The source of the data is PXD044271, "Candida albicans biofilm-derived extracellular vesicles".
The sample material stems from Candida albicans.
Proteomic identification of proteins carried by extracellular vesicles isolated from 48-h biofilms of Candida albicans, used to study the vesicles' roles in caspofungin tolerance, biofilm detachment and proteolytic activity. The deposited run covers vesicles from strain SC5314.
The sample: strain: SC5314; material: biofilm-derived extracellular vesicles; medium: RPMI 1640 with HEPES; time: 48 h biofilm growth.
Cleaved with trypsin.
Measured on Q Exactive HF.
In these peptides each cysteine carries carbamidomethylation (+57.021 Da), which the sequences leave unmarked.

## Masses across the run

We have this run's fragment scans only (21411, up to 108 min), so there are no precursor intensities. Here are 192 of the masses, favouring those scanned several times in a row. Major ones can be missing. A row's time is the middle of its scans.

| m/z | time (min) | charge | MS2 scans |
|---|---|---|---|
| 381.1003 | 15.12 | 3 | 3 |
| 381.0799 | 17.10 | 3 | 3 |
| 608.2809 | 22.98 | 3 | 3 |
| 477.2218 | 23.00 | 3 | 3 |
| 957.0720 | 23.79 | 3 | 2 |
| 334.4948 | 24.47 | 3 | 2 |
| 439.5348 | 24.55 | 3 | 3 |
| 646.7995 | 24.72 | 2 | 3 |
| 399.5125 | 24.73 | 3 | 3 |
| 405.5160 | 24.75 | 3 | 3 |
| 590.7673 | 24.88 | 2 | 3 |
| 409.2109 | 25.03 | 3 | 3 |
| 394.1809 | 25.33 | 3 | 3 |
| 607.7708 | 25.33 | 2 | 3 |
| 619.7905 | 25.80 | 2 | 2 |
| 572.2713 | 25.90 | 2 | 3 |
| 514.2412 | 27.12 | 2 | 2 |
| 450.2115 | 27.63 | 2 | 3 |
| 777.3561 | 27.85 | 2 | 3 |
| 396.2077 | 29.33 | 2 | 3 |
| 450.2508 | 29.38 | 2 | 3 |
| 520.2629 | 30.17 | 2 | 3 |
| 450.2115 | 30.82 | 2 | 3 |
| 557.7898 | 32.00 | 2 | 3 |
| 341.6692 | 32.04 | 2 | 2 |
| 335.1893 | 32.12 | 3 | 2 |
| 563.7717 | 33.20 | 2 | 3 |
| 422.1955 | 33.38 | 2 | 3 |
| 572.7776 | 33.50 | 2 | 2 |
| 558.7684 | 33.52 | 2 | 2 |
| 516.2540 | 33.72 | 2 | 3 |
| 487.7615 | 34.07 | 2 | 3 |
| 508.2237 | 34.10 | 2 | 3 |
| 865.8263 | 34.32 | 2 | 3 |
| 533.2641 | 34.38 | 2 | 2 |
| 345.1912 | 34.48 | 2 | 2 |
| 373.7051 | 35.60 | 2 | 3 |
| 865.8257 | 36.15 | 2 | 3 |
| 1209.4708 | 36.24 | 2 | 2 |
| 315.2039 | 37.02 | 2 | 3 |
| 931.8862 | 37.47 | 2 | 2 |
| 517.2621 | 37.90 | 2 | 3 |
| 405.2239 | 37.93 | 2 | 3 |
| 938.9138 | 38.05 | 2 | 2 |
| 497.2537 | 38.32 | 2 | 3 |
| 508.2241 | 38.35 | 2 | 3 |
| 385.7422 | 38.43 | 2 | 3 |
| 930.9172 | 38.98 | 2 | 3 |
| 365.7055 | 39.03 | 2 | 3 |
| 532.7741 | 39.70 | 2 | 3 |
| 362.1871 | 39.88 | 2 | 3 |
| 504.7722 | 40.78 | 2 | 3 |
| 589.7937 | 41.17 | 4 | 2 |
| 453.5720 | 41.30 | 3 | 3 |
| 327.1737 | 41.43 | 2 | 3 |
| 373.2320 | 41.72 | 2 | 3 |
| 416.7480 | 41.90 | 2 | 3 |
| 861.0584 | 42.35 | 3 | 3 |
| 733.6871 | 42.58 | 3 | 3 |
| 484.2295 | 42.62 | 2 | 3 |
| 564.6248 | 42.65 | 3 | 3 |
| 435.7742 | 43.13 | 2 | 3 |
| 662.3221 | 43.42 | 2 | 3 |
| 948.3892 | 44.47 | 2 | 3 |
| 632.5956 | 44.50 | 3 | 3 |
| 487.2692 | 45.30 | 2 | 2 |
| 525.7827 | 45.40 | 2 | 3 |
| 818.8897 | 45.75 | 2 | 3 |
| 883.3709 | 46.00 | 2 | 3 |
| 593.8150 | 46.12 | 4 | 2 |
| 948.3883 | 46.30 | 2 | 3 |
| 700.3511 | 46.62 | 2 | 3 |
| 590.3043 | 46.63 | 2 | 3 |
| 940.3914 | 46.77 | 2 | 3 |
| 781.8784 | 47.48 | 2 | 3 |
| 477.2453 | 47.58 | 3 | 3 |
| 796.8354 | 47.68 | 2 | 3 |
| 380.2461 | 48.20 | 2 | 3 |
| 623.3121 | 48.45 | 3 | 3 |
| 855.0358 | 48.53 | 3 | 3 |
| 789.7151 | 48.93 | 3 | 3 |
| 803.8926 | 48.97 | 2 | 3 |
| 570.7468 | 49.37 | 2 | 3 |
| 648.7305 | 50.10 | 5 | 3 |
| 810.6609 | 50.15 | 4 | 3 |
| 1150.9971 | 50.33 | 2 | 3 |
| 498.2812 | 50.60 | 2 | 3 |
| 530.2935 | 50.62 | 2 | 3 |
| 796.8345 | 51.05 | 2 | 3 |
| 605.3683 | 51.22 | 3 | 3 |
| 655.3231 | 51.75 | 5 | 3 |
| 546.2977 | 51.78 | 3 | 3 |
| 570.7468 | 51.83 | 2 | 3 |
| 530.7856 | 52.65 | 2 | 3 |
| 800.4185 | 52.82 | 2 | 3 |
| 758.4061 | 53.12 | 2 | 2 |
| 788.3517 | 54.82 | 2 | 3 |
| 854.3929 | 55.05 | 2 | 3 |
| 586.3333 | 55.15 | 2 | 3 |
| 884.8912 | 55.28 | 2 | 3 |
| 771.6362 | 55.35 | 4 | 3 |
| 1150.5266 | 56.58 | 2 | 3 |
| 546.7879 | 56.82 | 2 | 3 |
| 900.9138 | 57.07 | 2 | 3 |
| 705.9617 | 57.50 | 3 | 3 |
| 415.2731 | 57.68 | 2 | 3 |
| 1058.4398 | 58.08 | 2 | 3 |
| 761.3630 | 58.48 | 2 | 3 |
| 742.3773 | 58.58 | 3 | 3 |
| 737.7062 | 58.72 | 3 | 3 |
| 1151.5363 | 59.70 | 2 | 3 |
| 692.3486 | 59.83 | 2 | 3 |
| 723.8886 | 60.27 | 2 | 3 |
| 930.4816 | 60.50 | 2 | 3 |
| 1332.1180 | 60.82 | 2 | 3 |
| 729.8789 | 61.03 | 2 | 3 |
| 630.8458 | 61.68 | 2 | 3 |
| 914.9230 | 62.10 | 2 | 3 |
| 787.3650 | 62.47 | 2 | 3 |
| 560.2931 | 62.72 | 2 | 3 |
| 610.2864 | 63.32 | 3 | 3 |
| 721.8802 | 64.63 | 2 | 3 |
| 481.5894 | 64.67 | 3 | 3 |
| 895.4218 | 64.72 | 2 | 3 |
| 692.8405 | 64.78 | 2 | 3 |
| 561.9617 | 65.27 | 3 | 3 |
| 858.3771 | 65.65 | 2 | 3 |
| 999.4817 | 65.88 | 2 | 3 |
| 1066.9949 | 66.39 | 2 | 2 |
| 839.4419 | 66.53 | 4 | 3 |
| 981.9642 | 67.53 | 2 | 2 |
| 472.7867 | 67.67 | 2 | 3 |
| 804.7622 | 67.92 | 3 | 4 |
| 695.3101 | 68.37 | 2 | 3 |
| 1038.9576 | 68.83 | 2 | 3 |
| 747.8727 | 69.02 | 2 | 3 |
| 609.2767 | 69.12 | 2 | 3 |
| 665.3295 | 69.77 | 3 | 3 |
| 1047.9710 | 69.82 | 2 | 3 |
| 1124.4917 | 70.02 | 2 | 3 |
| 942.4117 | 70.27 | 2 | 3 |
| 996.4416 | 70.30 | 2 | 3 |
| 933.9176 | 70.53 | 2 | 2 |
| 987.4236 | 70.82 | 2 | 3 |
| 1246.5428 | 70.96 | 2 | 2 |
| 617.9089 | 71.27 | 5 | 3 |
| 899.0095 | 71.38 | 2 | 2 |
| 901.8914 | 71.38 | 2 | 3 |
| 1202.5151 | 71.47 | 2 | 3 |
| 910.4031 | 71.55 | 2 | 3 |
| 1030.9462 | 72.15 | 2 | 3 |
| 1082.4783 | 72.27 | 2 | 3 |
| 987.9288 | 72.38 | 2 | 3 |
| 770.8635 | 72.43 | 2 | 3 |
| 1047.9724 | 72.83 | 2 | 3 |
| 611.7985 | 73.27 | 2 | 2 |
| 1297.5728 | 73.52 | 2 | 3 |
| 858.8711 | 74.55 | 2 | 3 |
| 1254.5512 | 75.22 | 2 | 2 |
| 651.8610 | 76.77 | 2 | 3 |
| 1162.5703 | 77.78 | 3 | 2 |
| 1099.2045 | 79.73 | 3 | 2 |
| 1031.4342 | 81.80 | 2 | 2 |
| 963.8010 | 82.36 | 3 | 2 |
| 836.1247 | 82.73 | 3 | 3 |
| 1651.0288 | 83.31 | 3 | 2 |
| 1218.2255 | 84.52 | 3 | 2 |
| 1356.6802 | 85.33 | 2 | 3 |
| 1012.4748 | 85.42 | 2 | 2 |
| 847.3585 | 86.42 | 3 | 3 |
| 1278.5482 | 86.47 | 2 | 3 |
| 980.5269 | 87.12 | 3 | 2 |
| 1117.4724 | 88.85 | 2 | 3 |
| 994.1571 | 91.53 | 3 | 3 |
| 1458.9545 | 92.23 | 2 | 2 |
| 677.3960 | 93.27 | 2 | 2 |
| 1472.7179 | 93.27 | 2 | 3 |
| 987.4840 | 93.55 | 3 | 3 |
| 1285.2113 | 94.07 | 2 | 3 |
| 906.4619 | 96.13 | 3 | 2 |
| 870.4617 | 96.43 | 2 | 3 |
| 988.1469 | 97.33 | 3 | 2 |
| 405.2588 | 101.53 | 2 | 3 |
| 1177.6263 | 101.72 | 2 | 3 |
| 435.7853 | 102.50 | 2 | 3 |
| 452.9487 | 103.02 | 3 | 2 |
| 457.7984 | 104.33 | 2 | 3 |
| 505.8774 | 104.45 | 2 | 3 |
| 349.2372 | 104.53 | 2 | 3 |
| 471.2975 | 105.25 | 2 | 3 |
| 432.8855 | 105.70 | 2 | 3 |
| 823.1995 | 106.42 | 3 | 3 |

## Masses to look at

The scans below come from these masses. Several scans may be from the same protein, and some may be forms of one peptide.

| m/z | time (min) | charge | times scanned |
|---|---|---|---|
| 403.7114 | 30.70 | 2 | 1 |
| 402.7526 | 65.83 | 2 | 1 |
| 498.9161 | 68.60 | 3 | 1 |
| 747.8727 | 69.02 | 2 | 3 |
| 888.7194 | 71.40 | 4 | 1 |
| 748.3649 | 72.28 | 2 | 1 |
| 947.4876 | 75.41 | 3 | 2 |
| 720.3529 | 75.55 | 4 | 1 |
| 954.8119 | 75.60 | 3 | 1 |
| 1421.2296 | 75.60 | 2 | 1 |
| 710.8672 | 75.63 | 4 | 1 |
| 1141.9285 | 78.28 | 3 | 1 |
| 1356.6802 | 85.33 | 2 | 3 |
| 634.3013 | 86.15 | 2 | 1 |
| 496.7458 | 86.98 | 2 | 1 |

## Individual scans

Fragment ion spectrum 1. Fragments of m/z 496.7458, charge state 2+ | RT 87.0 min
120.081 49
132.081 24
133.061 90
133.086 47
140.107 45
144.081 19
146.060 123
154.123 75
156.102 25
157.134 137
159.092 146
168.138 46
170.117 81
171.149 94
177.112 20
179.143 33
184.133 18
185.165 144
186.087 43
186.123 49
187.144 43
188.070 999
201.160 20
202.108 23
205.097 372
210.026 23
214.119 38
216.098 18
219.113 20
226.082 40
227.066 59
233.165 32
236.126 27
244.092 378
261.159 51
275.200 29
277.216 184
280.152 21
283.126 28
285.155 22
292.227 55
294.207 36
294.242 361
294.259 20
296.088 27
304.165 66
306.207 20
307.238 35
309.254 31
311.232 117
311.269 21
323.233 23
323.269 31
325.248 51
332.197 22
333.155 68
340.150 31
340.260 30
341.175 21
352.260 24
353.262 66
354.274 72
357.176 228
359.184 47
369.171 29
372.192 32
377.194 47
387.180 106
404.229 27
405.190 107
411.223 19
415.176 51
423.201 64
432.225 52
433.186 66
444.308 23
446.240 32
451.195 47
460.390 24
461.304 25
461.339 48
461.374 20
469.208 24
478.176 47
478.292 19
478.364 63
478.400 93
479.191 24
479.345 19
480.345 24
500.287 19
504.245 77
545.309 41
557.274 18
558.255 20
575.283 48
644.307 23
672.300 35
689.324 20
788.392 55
Peak labels: 205.10 is y(1), 304.17 is y(2), 244.09 is b(2), 357.18 is b(3), 504.25 is b(4), 575.28 is b(5), 689.32 is b(6), 788.39 is b(7), 226.08 is b(2)-H2O, 227.07 is b(2)-NH3, 340.15 is b(3)-NH3, 557.27 is b(5)-H2O, 558.26 is b(5)-NH3, 672.30 is b(6)-NH3, 216.10 is a(2), 285.16 is int(ANV), 332.20 is int(LFA), 333.16 is int(FAN), 432.23 is int(FANV), 446.24 is int(LFAN), 120.08 is imm(F), 159.09 is imm(W)
Candidate sequences:
1. DQLFANVW [confident, 99%]
Source protein: Secreted aspartic protease 5 (SAP5, P43094)

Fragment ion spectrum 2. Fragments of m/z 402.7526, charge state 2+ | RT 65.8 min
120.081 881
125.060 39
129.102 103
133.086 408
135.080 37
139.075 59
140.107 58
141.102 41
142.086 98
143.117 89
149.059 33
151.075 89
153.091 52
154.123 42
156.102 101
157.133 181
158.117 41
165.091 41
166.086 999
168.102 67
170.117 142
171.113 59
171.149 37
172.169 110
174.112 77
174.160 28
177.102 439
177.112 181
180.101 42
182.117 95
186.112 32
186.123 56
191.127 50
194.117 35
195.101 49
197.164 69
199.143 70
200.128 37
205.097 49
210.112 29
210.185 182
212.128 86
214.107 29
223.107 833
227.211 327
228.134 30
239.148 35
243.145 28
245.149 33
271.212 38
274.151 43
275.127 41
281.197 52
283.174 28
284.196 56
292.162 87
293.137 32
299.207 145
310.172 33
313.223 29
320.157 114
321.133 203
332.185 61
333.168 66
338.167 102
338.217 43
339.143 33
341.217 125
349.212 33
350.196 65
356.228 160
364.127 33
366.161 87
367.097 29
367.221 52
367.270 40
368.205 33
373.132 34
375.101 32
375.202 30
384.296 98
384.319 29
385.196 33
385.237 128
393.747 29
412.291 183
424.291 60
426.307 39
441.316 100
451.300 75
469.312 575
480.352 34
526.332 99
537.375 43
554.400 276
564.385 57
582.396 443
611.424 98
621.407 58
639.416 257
Peak labels: 166.09 is y(1), 223.11 is y(2), 186.12 is b(2), 299.21 is b(3), 412.29 is b(4), 469.31 is b(5), 582.40 is b(6), 639.42 is b(7), 205.10 is y(2)-H2O, 375.20 is y(4)-H2O, 281.20 is b(3)-H2O, 451.30 is b(5)-H2O, 564.39 is b(6)-H2O, 621.41 is b(7)-H2O, 271.21 is a(3), 384.30 is a(4), 441.32 is a(5), 554.40 is a(6), 611.42 is a(7), 393.75 is precursor-H2O 2+, 143.12 is int(GI-CO), 171.11 is int(GI), 228.13 is int(GIG), 284.20 is int(GIL), 341.22 is int(GILG), 120.08 is imm(F)
Candidate sequences:
1. KGILGIGF [confident, 99%]
Source protein: Secreted aspartic protease 5 (SAP5, P43094) (or a close relative)

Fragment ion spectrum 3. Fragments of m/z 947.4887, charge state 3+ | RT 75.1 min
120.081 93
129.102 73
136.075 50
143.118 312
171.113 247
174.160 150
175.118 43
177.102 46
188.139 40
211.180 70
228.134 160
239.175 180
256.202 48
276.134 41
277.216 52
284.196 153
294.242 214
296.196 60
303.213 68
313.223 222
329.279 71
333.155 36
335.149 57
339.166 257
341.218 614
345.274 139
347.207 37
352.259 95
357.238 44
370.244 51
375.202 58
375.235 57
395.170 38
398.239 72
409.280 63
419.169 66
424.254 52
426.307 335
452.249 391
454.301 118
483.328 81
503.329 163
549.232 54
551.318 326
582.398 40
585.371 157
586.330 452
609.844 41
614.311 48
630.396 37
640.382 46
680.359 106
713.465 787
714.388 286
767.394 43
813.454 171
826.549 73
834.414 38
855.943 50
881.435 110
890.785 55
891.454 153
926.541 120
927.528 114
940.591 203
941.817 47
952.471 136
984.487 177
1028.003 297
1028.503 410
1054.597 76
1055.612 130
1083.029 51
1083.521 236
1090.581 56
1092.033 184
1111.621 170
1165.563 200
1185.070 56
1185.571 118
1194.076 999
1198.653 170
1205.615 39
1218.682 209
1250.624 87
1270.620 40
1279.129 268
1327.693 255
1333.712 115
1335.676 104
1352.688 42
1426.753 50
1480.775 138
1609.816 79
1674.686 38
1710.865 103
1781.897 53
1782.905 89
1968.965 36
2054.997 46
Peak labels: nothing assigned
Candidate sequences: unknown

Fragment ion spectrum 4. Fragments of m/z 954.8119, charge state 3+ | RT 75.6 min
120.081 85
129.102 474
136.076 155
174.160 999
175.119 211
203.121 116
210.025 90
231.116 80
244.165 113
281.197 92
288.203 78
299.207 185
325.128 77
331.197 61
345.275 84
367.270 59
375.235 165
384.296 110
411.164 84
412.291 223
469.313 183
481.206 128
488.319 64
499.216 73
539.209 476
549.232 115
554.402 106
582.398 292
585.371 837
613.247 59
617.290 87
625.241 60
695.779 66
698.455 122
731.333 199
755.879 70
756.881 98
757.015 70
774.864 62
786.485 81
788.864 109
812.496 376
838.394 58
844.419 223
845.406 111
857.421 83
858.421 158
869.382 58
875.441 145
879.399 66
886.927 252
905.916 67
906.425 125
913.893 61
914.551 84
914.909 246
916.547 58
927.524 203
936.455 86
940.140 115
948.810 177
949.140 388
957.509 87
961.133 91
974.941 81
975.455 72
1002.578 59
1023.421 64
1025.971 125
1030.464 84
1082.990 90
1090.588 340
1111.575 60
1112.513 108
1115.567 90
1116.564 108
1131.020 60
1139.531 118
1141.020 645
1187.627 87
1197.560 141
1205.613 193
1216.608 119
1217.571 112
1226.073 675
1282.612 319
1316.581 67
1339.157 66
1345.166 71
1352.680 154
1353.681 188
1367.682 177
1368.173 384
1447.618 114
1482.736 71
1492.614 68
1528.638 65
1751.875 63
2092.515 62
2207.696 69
Compared with scan 2, this peptide measures about 2057.92 Da heavier. The peaks in common include that scan's b(3), b(4), b(5) and b(6).
Peak labels: 175.12 is y(1), 288.20 is y(2), 375.24 is y(3), 488.32 is y(4), 585.37 is y(5), 698.46 is y(6), 812.50 is y(7), 927.52 is y(8), 1090.59 is y(9), 1205.61 is y(10), 1352.68 is y(11), 838.39 is y(14) 2+, 974.94 is y(17) 2+, 1112.51 is y(19) 2+, 1141.02 is y(20) 2+, 1197.56 is y(21) 2+, 1226.07 is y(22) 2+, 1282.61 is y(23) 2+, 1339.16 is y(24) 2+, 299.21 is b(3), 412.29 is b(4), 469.31 is b(5), 582.40 is b(6), 786.49 is b(8), 914.55 is b(9), 755.88 is b(15) 2+, 886.93 is b(17) 2+, 1025.97 is b(19) 2+, 1082.99 is b(20) 2+, 1139.53 is b(21) 2+, 1030.46 is y(18)-NH3 2+, 1217.57 is y(22)-NH3 2+, 281.20 is b(3)-H2O, 1131.02 is b(21)-NH3 2+, 384.30 is a(4), 554.40 is a(6), 948.81 is precursor-H2O 3+, 949.14 is precursor-NH3 3+, 120.08 is imm(F), 136.08 is imm(Y), 1353.68 is y(11) isotope
Candidate sequences:
1. KGILGIGFQSGEATEFDYDNLPISLR + a sodium ion in place of a proton (+21.982 Da) (site open) [fairly confident, 90%]
Source protein: Secreted aspartic protease 5 (SAP5, P43094)

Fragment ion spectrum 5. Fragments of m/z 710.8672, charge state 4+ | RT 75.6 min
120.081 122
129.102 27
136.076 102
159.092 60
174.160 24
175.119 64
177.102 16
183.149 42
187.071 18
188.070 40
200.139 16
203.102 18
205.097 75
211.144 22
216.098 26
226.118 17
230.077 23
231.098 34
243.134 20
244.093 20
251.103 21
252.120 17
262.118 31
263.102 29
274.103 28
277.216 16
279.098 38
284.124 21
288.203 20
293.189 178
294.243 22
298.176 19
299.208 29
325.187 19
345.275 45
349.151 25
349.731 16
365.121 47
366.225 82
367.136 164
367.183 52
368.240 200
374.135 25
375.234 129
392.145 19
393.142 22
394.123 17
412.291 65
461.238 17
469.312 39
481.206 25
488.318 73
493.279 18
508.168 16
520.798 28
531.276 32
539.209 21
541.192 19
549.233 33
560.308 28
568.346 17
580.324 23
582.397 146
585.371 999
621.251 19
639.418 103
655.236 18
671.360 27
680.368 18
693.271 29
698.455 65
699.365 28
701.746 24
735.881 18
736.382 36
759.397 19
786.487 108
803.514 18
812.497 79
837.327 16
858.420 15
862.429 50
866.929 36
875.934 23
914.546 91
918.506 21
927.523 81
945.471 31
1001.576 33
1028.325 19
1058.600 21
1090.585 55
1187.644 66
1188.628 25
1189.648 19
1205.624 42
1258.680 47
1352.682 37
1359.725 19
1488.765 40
Compared with scan 4, the neutral mass is about 21.97 Da lighter. The peaks in common include that scan's y(4), y(5), y(6), y(7), y(8), y(9), y(10) and y(11). Shifted by that mass, divided by the ion's charge: scan 4's b(17) 2+ to 875.93.
Peak labels: 175.12 is y(1), 288.20 is y(2), 375.23 is y(3), 488.32 is y(4), 585.37 is y(5), 293.19 is y(5) 2+, 698.46 is y(6), 349.73 is y(6) 2+, 812.50 is y(7), 927.52 is y(8), 1090.59 is y(9), 1205.62 is y(10), 1352.68 is y(11), 299.21 is b(3), 412.29 is b(4), 469.31 is b(5), 582.40 is b(6), 639.42 is b(7), 786.49 is b(8), 914.55 is b(9), 1001.58 is b(10), 1058.60 is b(11), 1187.64 is b(12), 1258.68 is b(13), 1359.73 is b(14), 680.37 is b(14) 2+, 1488.77 is b(15), 875.93 is b(17) 2+, 568.35 is y(5)-NH3, 520.80 is b(11)-H2O 2+, 671.36 is b(14)-H2O 2+, 735.88 is b(15)-H2O 2+, 866.93 is b(17)-H2O 2+, 177.10 is int(GF-CO), 183.15 is int(LP-CO), 187.07 is int(GE), 203.10 is int(TE-CO), 205.10 is int(GF), 211.14 is int(LP), 216.10 is int(QS), 230.08 is int(DN), 231.10 is int(TE), 251.10 is int(DY-CO), 263.10 is int(FD), 274.10 is int(SGE), 279.10 is int(DY), 298.18 is int(PIS), 325.19 is int(NLP), 374.14 is int(EFD-H2O), 392.15 is int(EFD), 393.14 is int(YDN), 394.12 is int(DYD), 508.17 is int(DYDN), 541.19 is int(FDYD), 120.08 is imm(F), 136.08 is imm(Y)
Candidate sequences:
1. KGILGIGFQSGEATEFDYDNLPISLR [confident, 99%]
Source protein: Secreted aspartic protease 5 (SAP5, P43094)

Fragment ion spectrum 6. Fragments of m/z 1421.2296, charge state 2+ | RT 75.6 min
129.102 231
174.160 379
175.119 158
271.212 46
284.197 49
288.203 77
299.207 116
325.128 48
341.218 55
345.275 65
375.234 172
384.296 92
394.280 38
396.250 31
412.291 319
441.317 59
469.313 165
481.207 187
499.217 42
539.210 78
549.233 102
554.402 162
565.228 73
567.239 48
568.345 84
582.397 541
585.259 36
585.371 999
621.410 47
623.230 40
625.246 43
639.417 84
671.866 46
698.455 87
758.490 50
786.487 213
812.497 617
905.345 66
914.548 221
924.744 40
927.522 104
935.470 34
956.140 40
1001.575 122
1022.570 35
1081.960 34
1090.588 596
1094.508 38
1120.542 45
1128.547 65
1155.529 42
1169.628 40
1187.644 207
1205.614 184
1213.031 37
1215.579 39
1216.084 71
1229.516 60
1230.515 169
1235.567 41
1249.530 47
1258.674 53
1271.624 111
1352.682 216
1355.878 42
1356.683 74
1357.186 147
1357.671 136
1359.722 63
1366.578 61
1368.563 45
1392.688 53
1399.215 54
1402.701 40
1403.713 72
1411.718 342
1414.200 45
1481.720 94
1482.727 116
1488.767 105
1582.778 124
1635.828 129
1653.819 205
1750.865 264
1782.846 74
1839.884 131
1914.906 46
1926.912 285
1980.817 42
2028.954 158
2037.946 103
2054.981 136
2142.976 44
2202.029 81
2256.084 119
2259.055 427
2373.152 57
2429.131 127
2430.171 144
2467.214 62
Peak labels: 175.12 is y(1), 288.20 is y(2), 375.23 is y(3), 585.37 is y(5), 698.46 is y(6), 812.50 is y(7), 927.52 is y(8), 1090.59 is y(9), 1205.61 is y(10), 1352.68 is y(11), 1481.72 is y(12), 1582.78 is y(13), 1653.82 is y(14), 1782.85 is y(15), 1839.88 is y(16), 1926.91 is y(17), 2054.98 is y(18), 2202.03 is y(19), 2259.06 is y(20), 1271.62 is y(23) 2+, 1356.68 is y(25) 2+, 299.21 is b(3), 412.29 is b(4), 469.31 is b(5), 582.40 is b(6), 639.42 is b(7), 786.49 is b(8), 914.55 is b(9), 1001.58 is b(10), 1187.64 is b(12), 1258.67 is b(13), 1359.72 is b(14), 1488.77 is b(15), 1635.83 is b(16), 1750.87 is b(17), 2028.95 is b(19), 2142.98 is b(20), 2256.08 is b(21), 1128.55 is b(21) 2+, 568.35 is y(5)-NH3, 2037.95 is y(18)-NH3, 394.28 is b(4)-H2O, 621.41 is b(7)-H2O, 1169.63 is b(12)-H2O, 271.21 is a(3), 384.30 is a(4), 441.32 is a(5), 554.40 is a(6), 758.49 is a(8), 1411.72 is precursor-H2O 2+, 284.20 is int(GIL), 341.22 is int(GILG), 1357.19 is y(25) 2+ isotope, 1482.73 is y(12) isotope
Candidate sequences:
1. KGILGIGFQSGEATEFDYDNLPISLR via the M+1 peak [confident, 99%]
Source protein: Secreted aspartic protease 5 (SAP5, P43094)

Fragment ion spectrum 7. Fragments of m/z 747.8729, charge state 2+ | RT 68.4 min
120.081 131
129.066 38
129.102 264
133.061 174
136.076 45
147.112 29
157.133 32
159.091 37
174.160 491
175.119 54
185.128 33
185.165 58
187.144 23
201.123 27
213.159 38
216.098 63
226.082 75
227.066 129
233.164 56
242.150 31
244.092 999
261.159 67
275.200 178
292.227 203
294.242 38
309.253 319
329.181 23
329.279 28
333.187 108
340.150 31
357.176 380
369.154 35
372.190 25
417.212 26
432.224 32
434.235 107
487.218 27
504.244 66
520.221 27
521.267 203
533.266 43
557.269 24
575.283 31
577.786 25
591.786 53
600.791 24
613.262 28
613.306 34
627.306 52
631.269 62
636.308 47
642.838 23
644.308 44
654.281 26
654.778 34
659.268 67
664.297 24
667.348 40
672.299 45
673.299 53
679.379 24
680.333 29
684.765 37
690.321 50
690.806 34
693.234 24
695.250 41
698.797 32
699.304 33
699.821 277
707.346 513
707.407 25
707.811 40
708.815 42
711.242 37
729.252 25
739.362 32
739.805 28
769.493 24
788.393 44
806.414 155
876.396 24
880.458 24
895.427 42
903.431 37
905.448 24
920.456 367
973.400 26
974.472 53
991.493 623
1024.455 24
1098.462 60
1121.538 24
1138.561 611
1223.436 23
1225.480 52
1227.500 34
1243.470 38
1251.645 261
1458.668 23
Compared with scan 1, the neutral mass is about 502.25 Da heavier. Recurring here: that scan's b(2), b(3), b(4), b(5) and b(7). Moved by the same mass: that scan's y(1) to 707.35 (y(6) here), y(2) to 806.41 (y(7) here).
Peak labels: 175.12 is y(1), 333.19 is y(3), 434.24 is y(4), 521.27 is y(5), 707.35 is y(6), 806.41 is y(7), 920.46 is y(8), 991.49 is y(9), 1138.56 is y(10), 1251.65 is y(11), 244.09 is b(2), 357.18 is b(3), 504.24 is b(4), 575.28 is b(5), 788.39 is b(7), 974.47 is b(8), 417.21 is y(4)-NH3, 690.32 is y(6)-NH3, 903.43 is y(8)-NH3, 1121.54 is y(10)-NH3, 226.08 is b(2)-H2O, 227.07 is b(2)-NH3, 340.15 is b(3)-NH3, 487.22 is b(4)-NH3, 557.27 is b(5)-H2O, 672.30 is b(6)-NH3, 216.10 is a(2), 329.18 is a(3), 739.36 is precursor-NH3 2+, 233.16 is int(LF-CO), 242.15 is int(QL), 261.16 is int(LF), 432.22 is int(FANV), 120.08 is imm(F), 159.09 is imm(W)
Candidate sequences:
1. DQLFANVWSTSAR [confident, 99%]
Source protein: Secreted aspartic protease 5 (SAP5, P43094)

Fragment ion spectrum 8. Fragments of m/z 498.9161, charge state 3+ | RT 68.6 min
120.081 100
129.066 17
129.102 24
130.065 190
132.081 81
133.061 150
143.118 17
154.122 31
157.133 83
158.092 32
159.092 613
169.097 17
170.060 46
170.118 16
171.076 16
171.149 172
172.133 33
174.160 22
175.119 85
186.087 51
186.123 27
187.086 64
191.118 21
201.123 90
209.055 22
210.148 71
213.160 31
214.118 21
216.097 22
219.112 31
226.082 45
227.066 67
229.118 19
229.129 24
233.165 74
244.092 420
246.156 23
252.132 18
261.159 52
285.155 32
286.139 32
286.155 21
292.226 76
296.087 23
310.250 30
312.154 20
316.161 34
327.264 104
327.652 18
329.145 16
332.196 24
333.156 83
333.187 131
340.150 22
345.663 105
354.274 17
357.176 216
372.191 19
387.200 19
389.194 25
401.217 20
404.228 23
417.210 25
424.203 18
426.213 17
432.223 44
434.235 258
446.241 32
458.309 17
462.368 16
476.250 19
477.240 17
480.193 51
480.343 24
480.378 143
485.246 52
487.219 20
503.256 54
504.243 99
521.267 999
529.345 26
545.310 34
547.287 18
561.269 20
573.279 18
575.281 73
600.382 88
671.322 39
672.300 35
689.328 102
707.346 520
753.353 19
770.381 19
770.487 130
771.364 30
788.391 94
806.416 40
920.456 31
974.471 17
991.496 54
Same neutral mass as scan 7, in a different charge state and at about the same time. Recurring here: scan 7's y(1), y(3), y(4), y(5), y(6), y(7), y(8) and y(9).
Peak labels: 175.12 is y(1), 246.16 is y(2), 333.19 is y(3), 434.24 is y(4), 521.27 is y(5), 707.35 is y(6), 806.42 is y(7), 920.46 is y(8), 991.50 is y(9), 244.09 is b(2), 357.18 is b(3), 504.24 is b(4), 575.28 is b(5), 689.33 is b(6), 788.39 is b(7), 974.47 is b(8), 158.09 is y(1)-NH3, 229.13 is y(2)-NH3, 316.16 is y(3)-NH3, 417.21 is y(4)-NH3, 503.26 is y(5)-H2O, 252.13 is y(5)-H2O 2+, 345.66 is y(6)-NH3 2+, 561.27 is y(10)-NH3 2+, 226.08 is b(2)-H2O, 227.07 is b(2)-NH3, 340.15 is b(3)-NH3, 487.22 is b(4)-NH3, 672.30 is b(6)-NH3, 770.38 is b(7)-H2O, 771.36 is b(7)-NH3, 216.10 is a(2), 476.25 is a(4), 547.29 is a(5), 186.09 is int(AN), 186.12 is int(NV-CO), 191.12 is int(FA-CO), 214.12 is int(NV), 219.11 is int(FA), 233.17 is int(LF-CO), 261.16 is int(LF), 285.16 is int(ANV), 286.16 is int(VW), 332.20 is int(LFA), 333.16 is int(FAN), 432.22 is int(FANV), 446.24 is int(LFAN), 120.08 is imm(F), 159.09 is imm(W)
Candidate sequences:
1. DQLFANVWSTSAR [confident, 99%]
Source protein: Secreted aspartic protease 5 (SAP5, P43094)

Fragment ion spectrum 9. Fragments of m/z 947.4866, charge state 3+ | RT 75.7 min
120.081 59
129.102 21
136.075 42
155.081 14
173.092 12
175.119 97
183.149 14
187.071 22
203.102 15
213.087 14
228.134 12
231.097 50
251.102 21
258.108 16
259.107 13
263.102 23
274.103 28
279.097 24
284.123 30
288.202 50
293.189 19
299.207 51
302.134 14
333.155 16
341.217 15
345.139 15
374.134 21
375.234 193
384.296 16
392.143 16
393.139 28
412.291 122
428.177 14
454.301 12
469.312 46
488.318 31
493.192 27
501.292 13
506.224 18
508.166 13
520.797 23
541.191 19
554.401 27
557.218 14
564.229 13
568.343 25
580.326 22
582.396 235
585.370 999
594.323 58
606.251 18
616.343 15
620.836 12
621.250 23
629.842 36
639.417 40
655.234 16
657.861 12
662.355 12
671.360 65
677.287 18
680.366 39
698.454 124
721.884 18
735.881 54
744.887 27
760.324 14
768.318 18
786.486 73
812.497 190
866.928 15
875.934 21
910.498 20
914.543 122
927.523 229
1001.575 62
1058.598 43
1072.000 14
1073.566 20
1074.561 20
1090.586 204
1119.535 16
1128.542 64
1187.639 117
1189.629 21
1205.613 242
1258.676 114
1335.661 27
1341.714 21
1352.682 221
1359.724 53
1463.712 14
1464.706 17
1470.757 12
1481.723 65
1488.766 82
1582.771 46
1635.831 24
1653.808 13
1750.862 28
Same neutral mass as scan 5, in a different charge state and at about the same time. Shared peaks include that scan's y(5), y(5) 2+, y(6), y(7), y(8), y(9), y(10) and y(11).
Peak labels: 175.12 is y(1), 288.20 is y(2), 375.23 is y(3), 488.32 is y(4), 585.37 is y(5), 293.19 is y(5) 2+, 698.45 is y(6), 812.50 is y(7), 927.52 is y(8), 1090.59 is y(9), 1205.61 is y(10), 1352.68 is y(11), 1481.72 is y(12), 1582.77 is y(13), 1653.81 is y(14), 299.21 is b(3), 412.29 is b(4), 469.31 is b(5), 582.40 is b(6), 639.42 is b(7), 786.49 is b(8), 914.54 is b(9), 1001.58 is b(10), 501.29 is b(10) 2+, 1058.60 is b(11), 1187.64 is b(12), 594.32 is b(12) 2+, 1258.68 is b(13), 629.84 is b(13) 2+, 1359.72 is b(14), 680.37 is b(14) 2+, 1488.77 is b(15), 744.89 is b(15) 2+, 1635.83 is b(16), 1750.86 is b(17), 875.93 is b(17) 2+, 1072.00 is b(20) 2+, 1128.54 is b(21) 2+, 568.34 is y(5)-NH3, 341.22 is y(6)-NH3 2+, 910.50 is y(8)-NH3, 1073.57 is y(9)-NH3, 1335.66 is y(11)-NH3, 1463.71 is y(12)-H2O, 1464.71 is y(12)-NH3, 520.80 is b(11)-H2O 2+, 620.84 is b(13)-H2O 2+, 1341.71 is b(14)-H2O, 671.36 is b(14)-H2O 2+, 1470.76 is b(15)-H2O, 735.88 is b(15)-H2O 2+, 866.93 is b(17)-H2O 2+, 1119.54 is b(21)-H2O 2+, 384.30 is a(4), 554.40 is a(6), 155.08 is int(AT-H2O), 173.09 is int(AT), 187.07 is int(GE), 203.10 is int(TE-CO), 213.09 is int(TE-H2O), 228.13 is int(NL), 231.10 is int(TE), 251.10 is int(DY-CO), 258.11 is int(GEA), 263.10 is int(FD), 274.10 is int(SGE), 279.10 is int(DY), 284.12 is int(EAT-H2O), 302.13 is int(EAT), 333.16 is int(GFQ), 345.14 is int(SGEA), 374.13 is int(EFD-H2O), 392.14 is int(EFD), 393.14 is int(YDN), 493.19 is int(TEFD), 506.22 is int(YDNL), 508.17 is int(DYDN), 541.19 is int(FDYD), 120.08 is imm(F), 136.08 is imm(Y), 1074.56 is y(9)-NH3 isotope
Candidate sequences:
1. KGILGIGFQSGEATEFDYDNLPISLR [confident, 99%]
Source protein: Secreted aspartic protease 5 (SAP5, P43094)

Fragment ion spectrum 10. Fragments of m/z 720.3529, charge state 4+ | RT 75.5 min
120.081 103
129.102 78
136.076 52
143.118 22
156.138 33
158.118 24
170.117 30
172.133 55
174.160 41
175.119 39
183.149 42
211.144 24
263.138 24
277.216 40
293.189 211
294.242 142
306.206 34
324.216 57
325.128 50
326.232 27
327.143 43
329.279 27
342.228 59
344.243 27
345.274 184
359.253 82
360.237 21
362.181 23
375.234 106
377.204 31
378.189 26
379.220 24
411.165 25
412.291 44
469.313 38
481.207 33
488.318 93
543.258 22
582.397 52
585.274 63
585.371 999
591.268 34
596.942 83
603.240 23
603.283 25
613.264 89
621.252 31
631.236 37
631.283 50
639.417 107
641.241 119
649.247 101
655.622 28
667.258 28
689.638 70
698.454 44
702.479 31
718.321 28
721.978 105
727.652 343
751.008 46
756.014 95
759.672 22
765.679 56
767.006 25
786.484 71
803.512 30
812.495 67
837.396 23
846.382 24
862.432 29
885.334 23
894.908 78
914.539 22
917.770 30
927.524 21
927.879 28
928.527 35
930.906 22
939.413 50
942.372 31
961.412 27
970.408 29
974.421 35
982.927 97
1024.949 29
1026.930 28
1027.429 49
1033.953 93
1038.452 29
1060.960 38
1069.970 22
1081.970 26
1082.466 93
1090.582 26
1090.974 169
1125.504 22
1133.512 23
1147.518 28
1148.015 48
Compared with scan 5, this peptide measures about 37.94 Da heavier. The peaks in common include scan 5's y(3), y(4), y(5), y(5) 2+, y(6), y(7), y(8) and y(9). Moved by the same mass, divided by the ion's charge: that scan's b(17) 2+ to 894.91.
Peak labels: 175.12 is y(1), 375.23 is y(3), 488.32 is y(4), 585.37 is y(5), 293.19 is y(5) 2+, 698.45 is y(6), 812.50 is y(7), 927.52 is y(8), 1090.58 is y(9), 846.38 is y(14) 2+, 939.41 is y(16) 2+, 982.93 is y(17) 2+, 412.29 is b(4), 469.31 is b(5), 582.40 is b(6), 639.42 is b(7), 786.48 is b(8), 914.54 is b(9), 837.40 is b(16) 2+, 894.91 is b(17) 2+, 1033.95 is b(19) 2+, 1090.97 is b(20) 2+, 1147.52 is b(21) 2+, 930.91 is y(16)-NH3 2+, 974.42 is y(17)-NH3 2+, 1038.45 is y(18)-NH3 2+, 1024.95 is b(19)-H2O 2+, 1081.97 is b(20)-H2O 2+, 1082.47 is b(20)-NH3 2+, 183.15 is int(LP-CO), 211.14 is int(LP), 120.08 is imm(F), 136.08 is imm(Y), 1148.02 is b(21) 2+ isotope
Candidate sequences:
1. KGILGIGFQSGEATEFDYDNLPISLR + a calcium ion in place of two protons (+37.947 Da) (site open) [fairly confident, 90%]
Source protein: Secreted aspartic protease 5 (SAP5, P43094)

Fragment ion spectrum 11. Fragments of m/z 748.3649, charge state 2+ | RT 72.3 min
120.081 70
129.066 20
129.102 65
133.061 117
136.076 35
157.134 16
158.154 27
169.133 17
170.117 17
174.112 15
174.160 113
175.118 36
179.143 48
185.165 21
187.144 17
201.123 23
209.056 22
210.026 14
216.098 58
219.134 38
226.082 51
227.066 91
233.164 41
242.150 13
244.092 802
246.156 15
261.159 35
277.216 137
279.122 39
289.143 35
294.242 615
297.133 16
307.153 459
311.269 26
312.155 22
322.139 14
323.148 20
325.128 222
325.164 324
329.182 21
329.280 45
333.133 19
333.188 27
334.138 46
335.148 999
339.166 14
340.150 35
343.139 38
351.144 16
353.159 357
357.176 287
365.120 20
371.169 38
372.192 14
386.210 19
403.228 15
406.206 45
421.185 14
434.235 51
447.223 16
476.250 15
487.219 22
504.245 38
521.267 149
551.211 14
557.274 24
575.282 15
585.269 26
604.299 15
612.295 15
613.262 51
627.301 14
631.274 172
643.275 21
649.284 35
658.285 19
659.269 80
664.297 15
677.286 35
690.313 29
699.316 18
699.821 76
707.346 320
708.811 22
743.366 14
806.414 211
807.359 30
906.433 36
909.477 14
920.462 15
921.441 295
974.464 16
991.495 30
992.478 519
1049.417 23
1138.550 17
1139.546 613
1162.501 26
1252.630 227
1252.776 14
Relative to scan 7, this peptide measures about 0.98 Da heavier. Recurring here: that scan's b(4), b(5), y(1), y(3), y(4), y(5), y(6) and y(7). Shifted by that mass: scan 7's y(8) to 921.44, y(9) to 992.48, y(10) to 1139.55, y(11) to 1252.63.
Peak labels: 175.12 is y(1), 246.16 is y(2), 333.19 is y(3), 434.24 is y(4), 521.27 is y(5), 707.35 is y(6), 806.41 is y(7), 921.44 is y(8), 992.48 is y(9), 1139.55 is y(10), 1252.63 is y(11), 244.09 is b(2), 357.18 is b(3), 504.25 is b(4), 575.28 is b(5), 690.31 is b(6), 974.46 is y(9)-H2O, 226.08 is b(2)-H2O, 227.07 is b(2)-NH3, 339.17 is b(3)-H2O, 340.15 is b(3)-NH3, 487.22 is b(4)-NH3, 557.27 is b(5)-H2O, 216.10 is a(2), 329.18 is a(3), 476.25 is a(4), 233.16 is int(LF-CO), 242.15 is int(QL), 261.16 is int(LF), 334.14 is int(FAN(deam)), 447.22 is int(LFAN(deam)), 120.08 is imm(F)
Candidate sequences:
1. DQLFAN(deam)VWSTSAR [confident, 99%]
Source protein: Secreted aspartic protease 5 (SAP5, P43094)

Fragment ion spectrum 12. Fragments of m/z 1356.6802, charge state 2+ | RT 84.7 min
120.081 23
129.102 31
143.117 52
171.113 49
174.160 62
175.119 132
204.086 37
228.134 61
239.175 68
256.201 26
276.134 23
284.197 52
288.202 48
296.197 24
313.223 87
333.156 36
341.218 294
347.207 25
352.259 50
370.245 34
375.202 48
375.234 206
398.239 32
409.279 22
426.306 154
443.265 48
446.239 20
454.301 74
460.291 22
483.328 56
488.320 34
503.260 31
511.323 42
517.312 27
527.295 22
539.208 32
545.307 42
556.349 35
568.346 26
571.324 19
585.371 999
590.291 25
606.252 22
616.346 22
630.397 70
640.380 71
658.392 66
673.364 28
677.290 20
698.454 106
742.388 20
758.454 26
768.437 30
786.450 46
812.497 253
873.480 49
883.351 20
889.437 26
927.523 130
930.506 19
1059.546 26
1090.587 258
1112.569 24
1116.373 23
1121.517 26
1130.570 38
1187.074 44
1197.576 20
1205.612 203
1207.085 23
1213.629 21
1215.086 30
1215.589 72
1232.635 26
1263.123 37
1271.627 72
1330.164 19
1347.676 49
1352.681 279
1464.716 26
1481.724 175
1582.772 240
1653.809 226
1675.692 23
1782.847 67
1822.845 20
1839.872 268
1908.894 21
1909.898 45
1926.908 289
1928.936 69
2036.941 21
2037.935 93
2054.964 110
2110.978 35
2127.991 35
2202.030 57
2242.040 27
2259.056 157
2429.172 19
Compared with scan 9, the neutral mass is about 128.09 Da lighter. The peaks in common include scan 9's y(7), y(8), y(9), y(10), y(11), y(12), y(13) and y(14). Shifted by that mass: scan 9's b(3) to 171.11 (b(2) here), b(4) to 284.20 (b(3) here), b(5) to 341.22 (b(4) here), b(6) to 454.30 (b(5) here), b(7) to 511.32 (b(6) here).
Peak labels: 175.12 is y(1), 288.20 is y(2), 375.23 is y(3), 488.32 is y(4), 585.37 is y(5), 698.45 is y(6), 812.50 is y(7), 927.52 is y(8), 1090.59 is y(9), 1205.61 is y(10), 1352.68 is y(11), 1481.72 is y(12), 1582.77 is y(13), 1653.81 is y(14), 1782.85 is y(15), 1839.87 is y(16), 1926.91 is y(17), 2054.96 is y(18), 2202.03 is y(19), 2259.06 is y(20), 2429.17 is y(22), 1215.09 is y(22) 2+, 1271.63 is y(23) 2+, 171.11 is b(2), 284.20 is b(3), 341.22 is b(4), 454.30 is b(5), 511.32 is b(6), 658.39 is b(7), 786.45 is b(8), 873.48 is b(9), 930.51 is b(10), 1059.55 is b(11), 2127.99 is b(20), 568.35 is y(5)-NH3, 1822.85 is y(16)-NH3, 1908.89 is y(17)-H2O, 2036.94 is y(18)-H2O, 2037.94 is y(18)-NH3, 2242.04 is y(20)-NH3, 1121.52 is y(20)-NH3 2+, 640.38 is b(7)-H2O, 768.44 is b(8)-H2O, 1112.57 is b(12)-H2O, 1213.63 is b(13)-H2O, 143.12 is a(2), 256.20 is a(3), 313.22 is a(4), 426.31 is a(5), 483.33 is a(6), 630.40 is a(7), 758.45 is a(8), 1347.68 is precursor-H2O 2+, 228.13 is int(NL), 276.13 is int(FQ), 333.16 is int(GFQ), 375.20 is int(GIGF), 446.24 is int(IGFQ), 120.08 is imm(F), 1215.59 is y(22) 2+ isotope, 1909.90 is y(17)-H2O isotope
Candidate sequences:
1. GILGIGFQSGEATEFDYDNLPISLR [confident, 99%]
Source protein: Secreted aspartic protease 5 (SAP5, P43094)

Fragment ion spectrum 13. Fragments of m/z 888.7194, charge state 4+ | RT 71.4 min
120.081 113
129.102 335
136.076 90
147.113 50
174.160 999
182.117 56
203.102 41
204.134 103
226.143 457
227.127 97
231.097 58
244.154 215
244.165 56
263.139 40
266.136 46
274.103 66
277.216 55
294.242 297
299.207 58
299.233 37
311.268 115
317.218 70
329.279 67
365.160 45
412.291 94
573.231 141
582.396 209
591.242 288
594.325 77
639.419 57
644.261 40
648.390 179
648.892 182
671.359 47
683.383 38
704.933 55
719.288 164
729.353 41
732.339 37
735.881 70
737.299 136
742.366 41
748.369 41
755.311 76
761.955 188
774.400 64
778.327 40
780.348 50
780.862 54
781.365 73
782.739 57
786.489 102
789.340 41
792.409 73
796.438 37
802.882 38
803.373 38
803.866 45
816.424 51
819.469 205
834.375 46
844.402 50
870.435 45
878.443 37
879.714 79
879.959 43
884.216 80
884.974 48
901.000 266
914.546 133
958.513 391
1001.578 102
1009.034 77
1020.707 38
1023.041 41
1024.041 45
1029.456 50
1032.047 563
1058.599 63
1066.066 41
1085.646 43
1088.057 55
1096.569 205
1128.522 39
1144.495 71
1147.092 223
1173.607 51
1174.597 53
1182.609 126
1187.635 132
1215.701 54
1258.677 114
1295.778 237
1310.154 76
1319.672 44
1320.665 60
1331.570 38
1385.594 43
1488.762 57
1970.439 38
Peak labels: 147.11 is y(1), 204.13 is y(2), 317.22 is y(3), 244.17 is y(5) 2+, 1085.65 is y(10), 1295.78 is y(12), 648.39 is y(12) 2+, 704.93 is y(13) 2+, 761.96 is y(14) 2+, 819.47 is y(15) 2+, 901.00 is y(16) 2+, 958.51 is y(17) 2+, 1032.05 is y(18) 2+, 1096.57 is y(19) 2+, 1147.09 is y(20) 2+, 1182.61 is y(21) 2+, 299.21 is b(3), 412.29 is b(4), 582.40 is b(6), 639.42 is b(7), 786.49 is b(8), 914.55 is b(9), 1001.58 is b(10), 1058.60 is b(11), 1187.64 is b(12), 594.33 is b(12) 2+, 1258.68 is b(13), 1488.76 is b(15), 129.10 is y(1)-H2O, 1023.04 is y(18)-H2O 2+, 1088.06 is y(19)-NH3 2+, 1173.61 is y(21)-H2O 2+, 1310.15 is y(24)-H2O 2+, 671.36 is b(14)-H2O 2+, 735.88 is b(15)-H2O 2+, 884.22 is precursor-NH3 4+, 203.10 is int(TE-CO), 231.10 is int(TE), 274.10 is int(SGE), 120.08 is imm(F), 136.08 is imm(Y), 648.89 is y(12) 2+ isotope
Candidate sequences:
1. KGILGIGFQSGEATEFDYDNLPISLRNQGIIGK via the M+1 peak [confident, 99%]
Source protein: Secreted aspartic protease 5 (SAP5, P43094)

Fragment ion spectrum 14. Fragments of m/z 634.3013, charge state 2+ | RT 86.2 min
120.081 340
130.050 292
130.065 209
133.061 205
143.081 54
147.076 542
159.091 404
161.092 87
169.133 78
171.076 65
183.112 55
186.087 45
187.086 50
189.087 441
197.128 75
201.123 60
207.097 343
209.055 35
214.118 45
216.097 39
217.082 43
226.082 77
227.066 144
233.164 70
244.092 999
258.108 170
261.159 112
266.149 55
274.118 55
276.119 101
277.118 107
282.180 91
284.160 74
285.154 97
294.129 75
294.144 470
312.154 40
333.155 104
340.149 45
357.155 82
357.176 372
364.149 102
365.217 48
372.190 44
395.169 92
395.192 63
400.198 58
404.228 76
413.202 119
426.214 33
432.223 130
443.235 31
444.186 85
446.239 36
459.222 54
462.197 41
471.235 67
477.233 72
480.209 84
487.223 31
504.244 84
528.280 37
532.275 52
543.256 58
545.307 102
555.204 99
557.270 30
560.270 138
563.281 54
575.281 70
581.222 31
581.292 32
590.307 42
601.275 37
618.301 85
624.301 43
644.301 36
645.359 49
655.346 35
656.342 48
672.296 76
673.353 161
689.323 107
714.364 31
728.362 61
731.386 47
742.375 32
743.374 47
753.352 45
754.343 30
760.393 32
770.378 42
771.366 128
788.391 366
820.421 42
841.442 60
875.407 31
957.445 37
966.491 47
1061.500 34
Relative to scan 8, this peptide measures about 227.14 Da lighter. Shared peaks include scan 8's b(2), b(3), b(4), b(5), b(6) and b(7). Moved by the same mass: that scan's y(4) to 207.10 (y(2) here), y(5) to 294.13 (y(3) here), y(6) to 480.21 (y(4) here).
Peak labels: 207.10 is y(2), 294.13 is y(3), 480.21 is y(4), 244.09 is b(2), 357.18 is b(3), 504.24 is b(4), 575.28 is b(5), 689.32 is b(6), 788.39 is b(7), 1061.50 is b(9), 189.09 is y(2)-H2O, 276.12 is y(3)-H2O, 462.20 is y(4)-H2O, 226.08 is b(2)-H2O, 227.07 is b(2)-NH3, 340.15 is b(3)-NH3, 557.27 is b(5)-H2O, 672.30 is b(6)-NH3, 770.38 is b(7)-H2O, 771.37 is b(7)-NH3, 957.45 is b(8)-NH3, 216.10 is a(2), 760.39 is a(7), 186.09 is int(AN), 214.12 is int(NV), 233.16 is int(LF-CO), 261.16 is int(LF), 274.12 is int(WS), 285.15 is int(ANV), 333.16 is int(FAN), 400.20 is int(NVW), 432.22 is int(FANV), 446.24 is int(LFAN), 471.24 is int(ANVW), 120.08 is imm(F), 159.09 is imm(W)
Candidate sequences:
1. DQLFANVWSTS [confident, 99%]
Source protein: Secreted aspartic protease 5 (SAP5, P43094)

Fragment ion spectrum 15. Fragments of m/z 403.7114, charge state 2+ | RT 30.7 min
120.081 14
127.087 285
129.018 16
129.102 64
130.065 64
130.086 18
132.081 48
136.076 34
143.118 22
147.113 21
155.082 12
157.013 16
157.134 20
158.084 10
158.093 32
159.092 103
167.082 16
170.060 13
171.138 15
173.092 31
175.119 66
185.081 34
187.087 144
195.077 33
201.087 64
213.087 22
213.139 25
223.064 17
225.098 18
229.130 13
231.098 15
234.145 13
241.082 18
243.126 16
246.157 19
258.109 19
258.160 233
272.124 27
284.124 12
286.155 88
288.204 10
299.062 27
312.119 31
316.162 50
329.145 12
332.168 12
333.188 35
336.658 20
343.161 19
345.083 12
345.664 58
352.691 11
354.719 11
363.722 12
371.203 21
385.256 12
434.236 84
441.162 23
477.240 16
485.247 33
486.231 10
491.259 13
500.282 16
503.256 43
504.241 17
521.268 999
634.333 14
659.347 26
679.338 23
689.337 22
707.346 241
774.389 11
Compared with scan 8, the neutral mass is about 688.32 Da lighter. Recurring here: that scan's y(1), y(2), y(3), y(4), y(5) and y(6). Shifted by that mass: that scan's b(8) to 286.16 (b(2) here).
Peak labels: 175.12 is y(1), 246.16 is y(2), 333.19 is y(3), 434.24 is y(4), 521.27 is y(5), 707.35 is y(6), 286.16 is b(2), 158.09 is y(1)-NH3, 229.13 is y(2)-NH3, 316.16 is y(3)-NH3, 503.26 is y(5)-H2O, 504.24 is y(5)-NH3, 689.34 is y(6)-H2O, 345.66 is y(6)-NH3 2+, 258.16 is a(2), 159.09 is imm(W)
Candidate sequences:
1. VWSTSAR [confident, 99%]
Source protein: Secreted aspartic protease 5 (SAP5, P43094)

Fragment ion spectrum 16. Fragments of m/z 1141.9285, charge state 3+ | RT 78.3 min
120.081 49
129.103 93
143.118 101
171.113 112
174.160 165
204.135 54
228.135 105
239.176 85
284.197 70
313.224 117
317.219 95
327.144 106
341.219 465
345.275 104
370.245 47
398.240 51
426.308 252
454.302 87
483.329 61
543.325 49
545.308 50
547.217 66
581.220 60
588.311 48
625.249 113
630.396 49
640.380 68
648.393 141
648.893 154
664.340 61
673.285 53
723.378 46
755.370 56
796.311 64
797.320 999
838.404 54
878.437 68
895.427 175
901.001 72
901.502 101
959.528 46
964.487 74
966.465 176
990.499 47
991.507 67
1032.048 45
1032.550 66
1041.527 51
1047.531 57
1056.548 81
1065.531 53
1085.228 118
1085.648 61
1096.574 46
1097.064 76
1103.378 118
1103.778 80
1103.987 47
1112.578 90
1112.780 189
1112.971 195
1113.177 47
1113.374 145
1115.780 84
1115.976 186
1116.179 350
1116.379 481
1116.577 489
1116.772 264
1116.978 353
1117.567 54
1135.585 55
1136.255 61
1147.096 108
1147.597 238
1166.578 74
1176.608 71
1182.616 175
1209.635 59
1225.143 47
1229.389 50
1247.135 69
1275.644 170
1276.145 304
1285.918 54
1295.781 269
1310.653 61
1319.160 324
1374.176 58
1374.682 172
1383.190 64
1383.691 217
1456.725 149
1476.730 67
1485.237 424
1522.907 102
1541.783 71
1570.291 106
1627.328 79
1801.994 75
Peak labels: 204.14 is y(2), 317.22 is y(3), 1085.65 is y(10), 543.33 is y(10) 2+, 1295.78 is y(12), 648.39 is y(12) 2+, 1522.91 is y(14), 901.00 is y(16) 2+, 1032.05 is y(18) 2+, 1096.57 is y(19) 2+, 1147.10 is y(20) 2+, 1182.62 is y(21) 2+, 1247.14 is y(22) 2+, 1275.64 is y(23) 2+, 1319.16 is y(24) 2+, 1383.19 is y(25) 2+, 1456.73 is y(26) 2+, 1485.24 is y(27) 2+, 1541.78 is y(28) 2+, 1570.29 is y(29) 2+, 171.11 is b(2), 284.20 is b(3), 341.22 is b(4), 454.30 is b(5), 129.10 is y(1)-H2O, 1310.65 is y(24)-NH3 2+, 1374.18 is y(25)-H2O 2+, 1374.68 is y(25)-NH3 2+, 1476.73 is y(27)-NH3 2+, 640.38 is b(7)-H2O, 1041.53 is b(11)-H2O, 1112.58 is b(12)-H2O, 143.12 is a(2), 313.22 is a(4), 426.31 is a(5), 1135.59 is precursor-H2O 3+, 228.14 is int(GIG), 120.08 is imm(F), 648.89 is y(12) 2+ isotope, 901.50 is y(16) 2+ isotope, 1032.55 is y(18) 2+ isotope, 1147.60 is y(20) 2+ isotope, 1276.15 is y(23) 2+ isotope, 1383.69 is y(25) 2+ isotope
Candidate sequences:
1. GILGIGFQSGEATEFDYDNLPISLRNQGIIGK via the M+1 peak [confident, 99%]
Source protein: Secreted aspartic protease 5 (SAP5, P43094)

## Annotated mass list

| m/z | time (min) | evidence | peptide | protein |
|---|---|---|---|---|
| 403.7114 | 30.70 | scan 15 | VWSTSAR | SAP5 |
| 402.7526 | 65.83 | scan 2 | KGILGIGF | SAP5 (or a close relative) |
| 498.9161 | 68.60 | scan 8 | DQLFANVWSTSAR | SAP5 |
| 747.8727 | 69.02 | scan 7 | DQLFANVWSTSAR | SAP5 |
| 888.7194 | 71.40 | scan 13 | KGILGIGFQSGEATEFDYDNLPISLRNQGIIGK via the M+1 peak | SAP5 |
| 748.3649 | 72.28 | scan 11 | DQLFAN(deam)VWSTSAR | SAP5 |
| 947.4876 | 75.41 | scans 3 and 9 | KGILGIGFQSGEATEFDYDNLPISLR | SAP5 |
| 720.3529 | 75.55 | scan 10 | KGILGIGFQSGEATEFDYDNLPISLR + a calcium ion in place of two protons (+37.947 Da) (site open) | SAP5 |
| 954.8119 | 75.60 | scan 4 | KGILGIGFQSGEATEFDYDNLPISLR + a sodium ion in place of a proton (+21.982 Da) (site open) | SAP5 |
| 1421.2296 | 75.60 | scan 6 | KGILGIGFQSGEATEFDYDNLPISLR via the M+1 peak | SAP5 |
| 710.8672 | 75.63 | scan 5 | KGILGIGFQSGEATEFDYDNLPISLR | SAP5 |
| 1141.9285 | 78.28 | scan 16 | GILGIGFQSGEATEFDYDNLPISLRNQGIIGK via the M+1 peak | SAP5 |
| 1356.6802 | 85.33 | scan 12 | GILGIGFQSGEATEFDYDNLPISLR | SAP5 |
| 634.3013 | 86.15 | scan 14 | DQLFANVWSTS | SAP5 |
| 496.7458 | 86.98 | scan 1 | DQLFANVW | SAP5 |

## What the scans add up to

- Scans 1, 2, 4, 5, 6, 7, 8, 9, 10, 11, 12, 13, 14, 15 and 16: 9 peptides of Secreted aspartic protease 5 (SAP5, P43094). These scans cover residues 184-229 of its 418 residues. 1 of the peptides could also come from a close relative.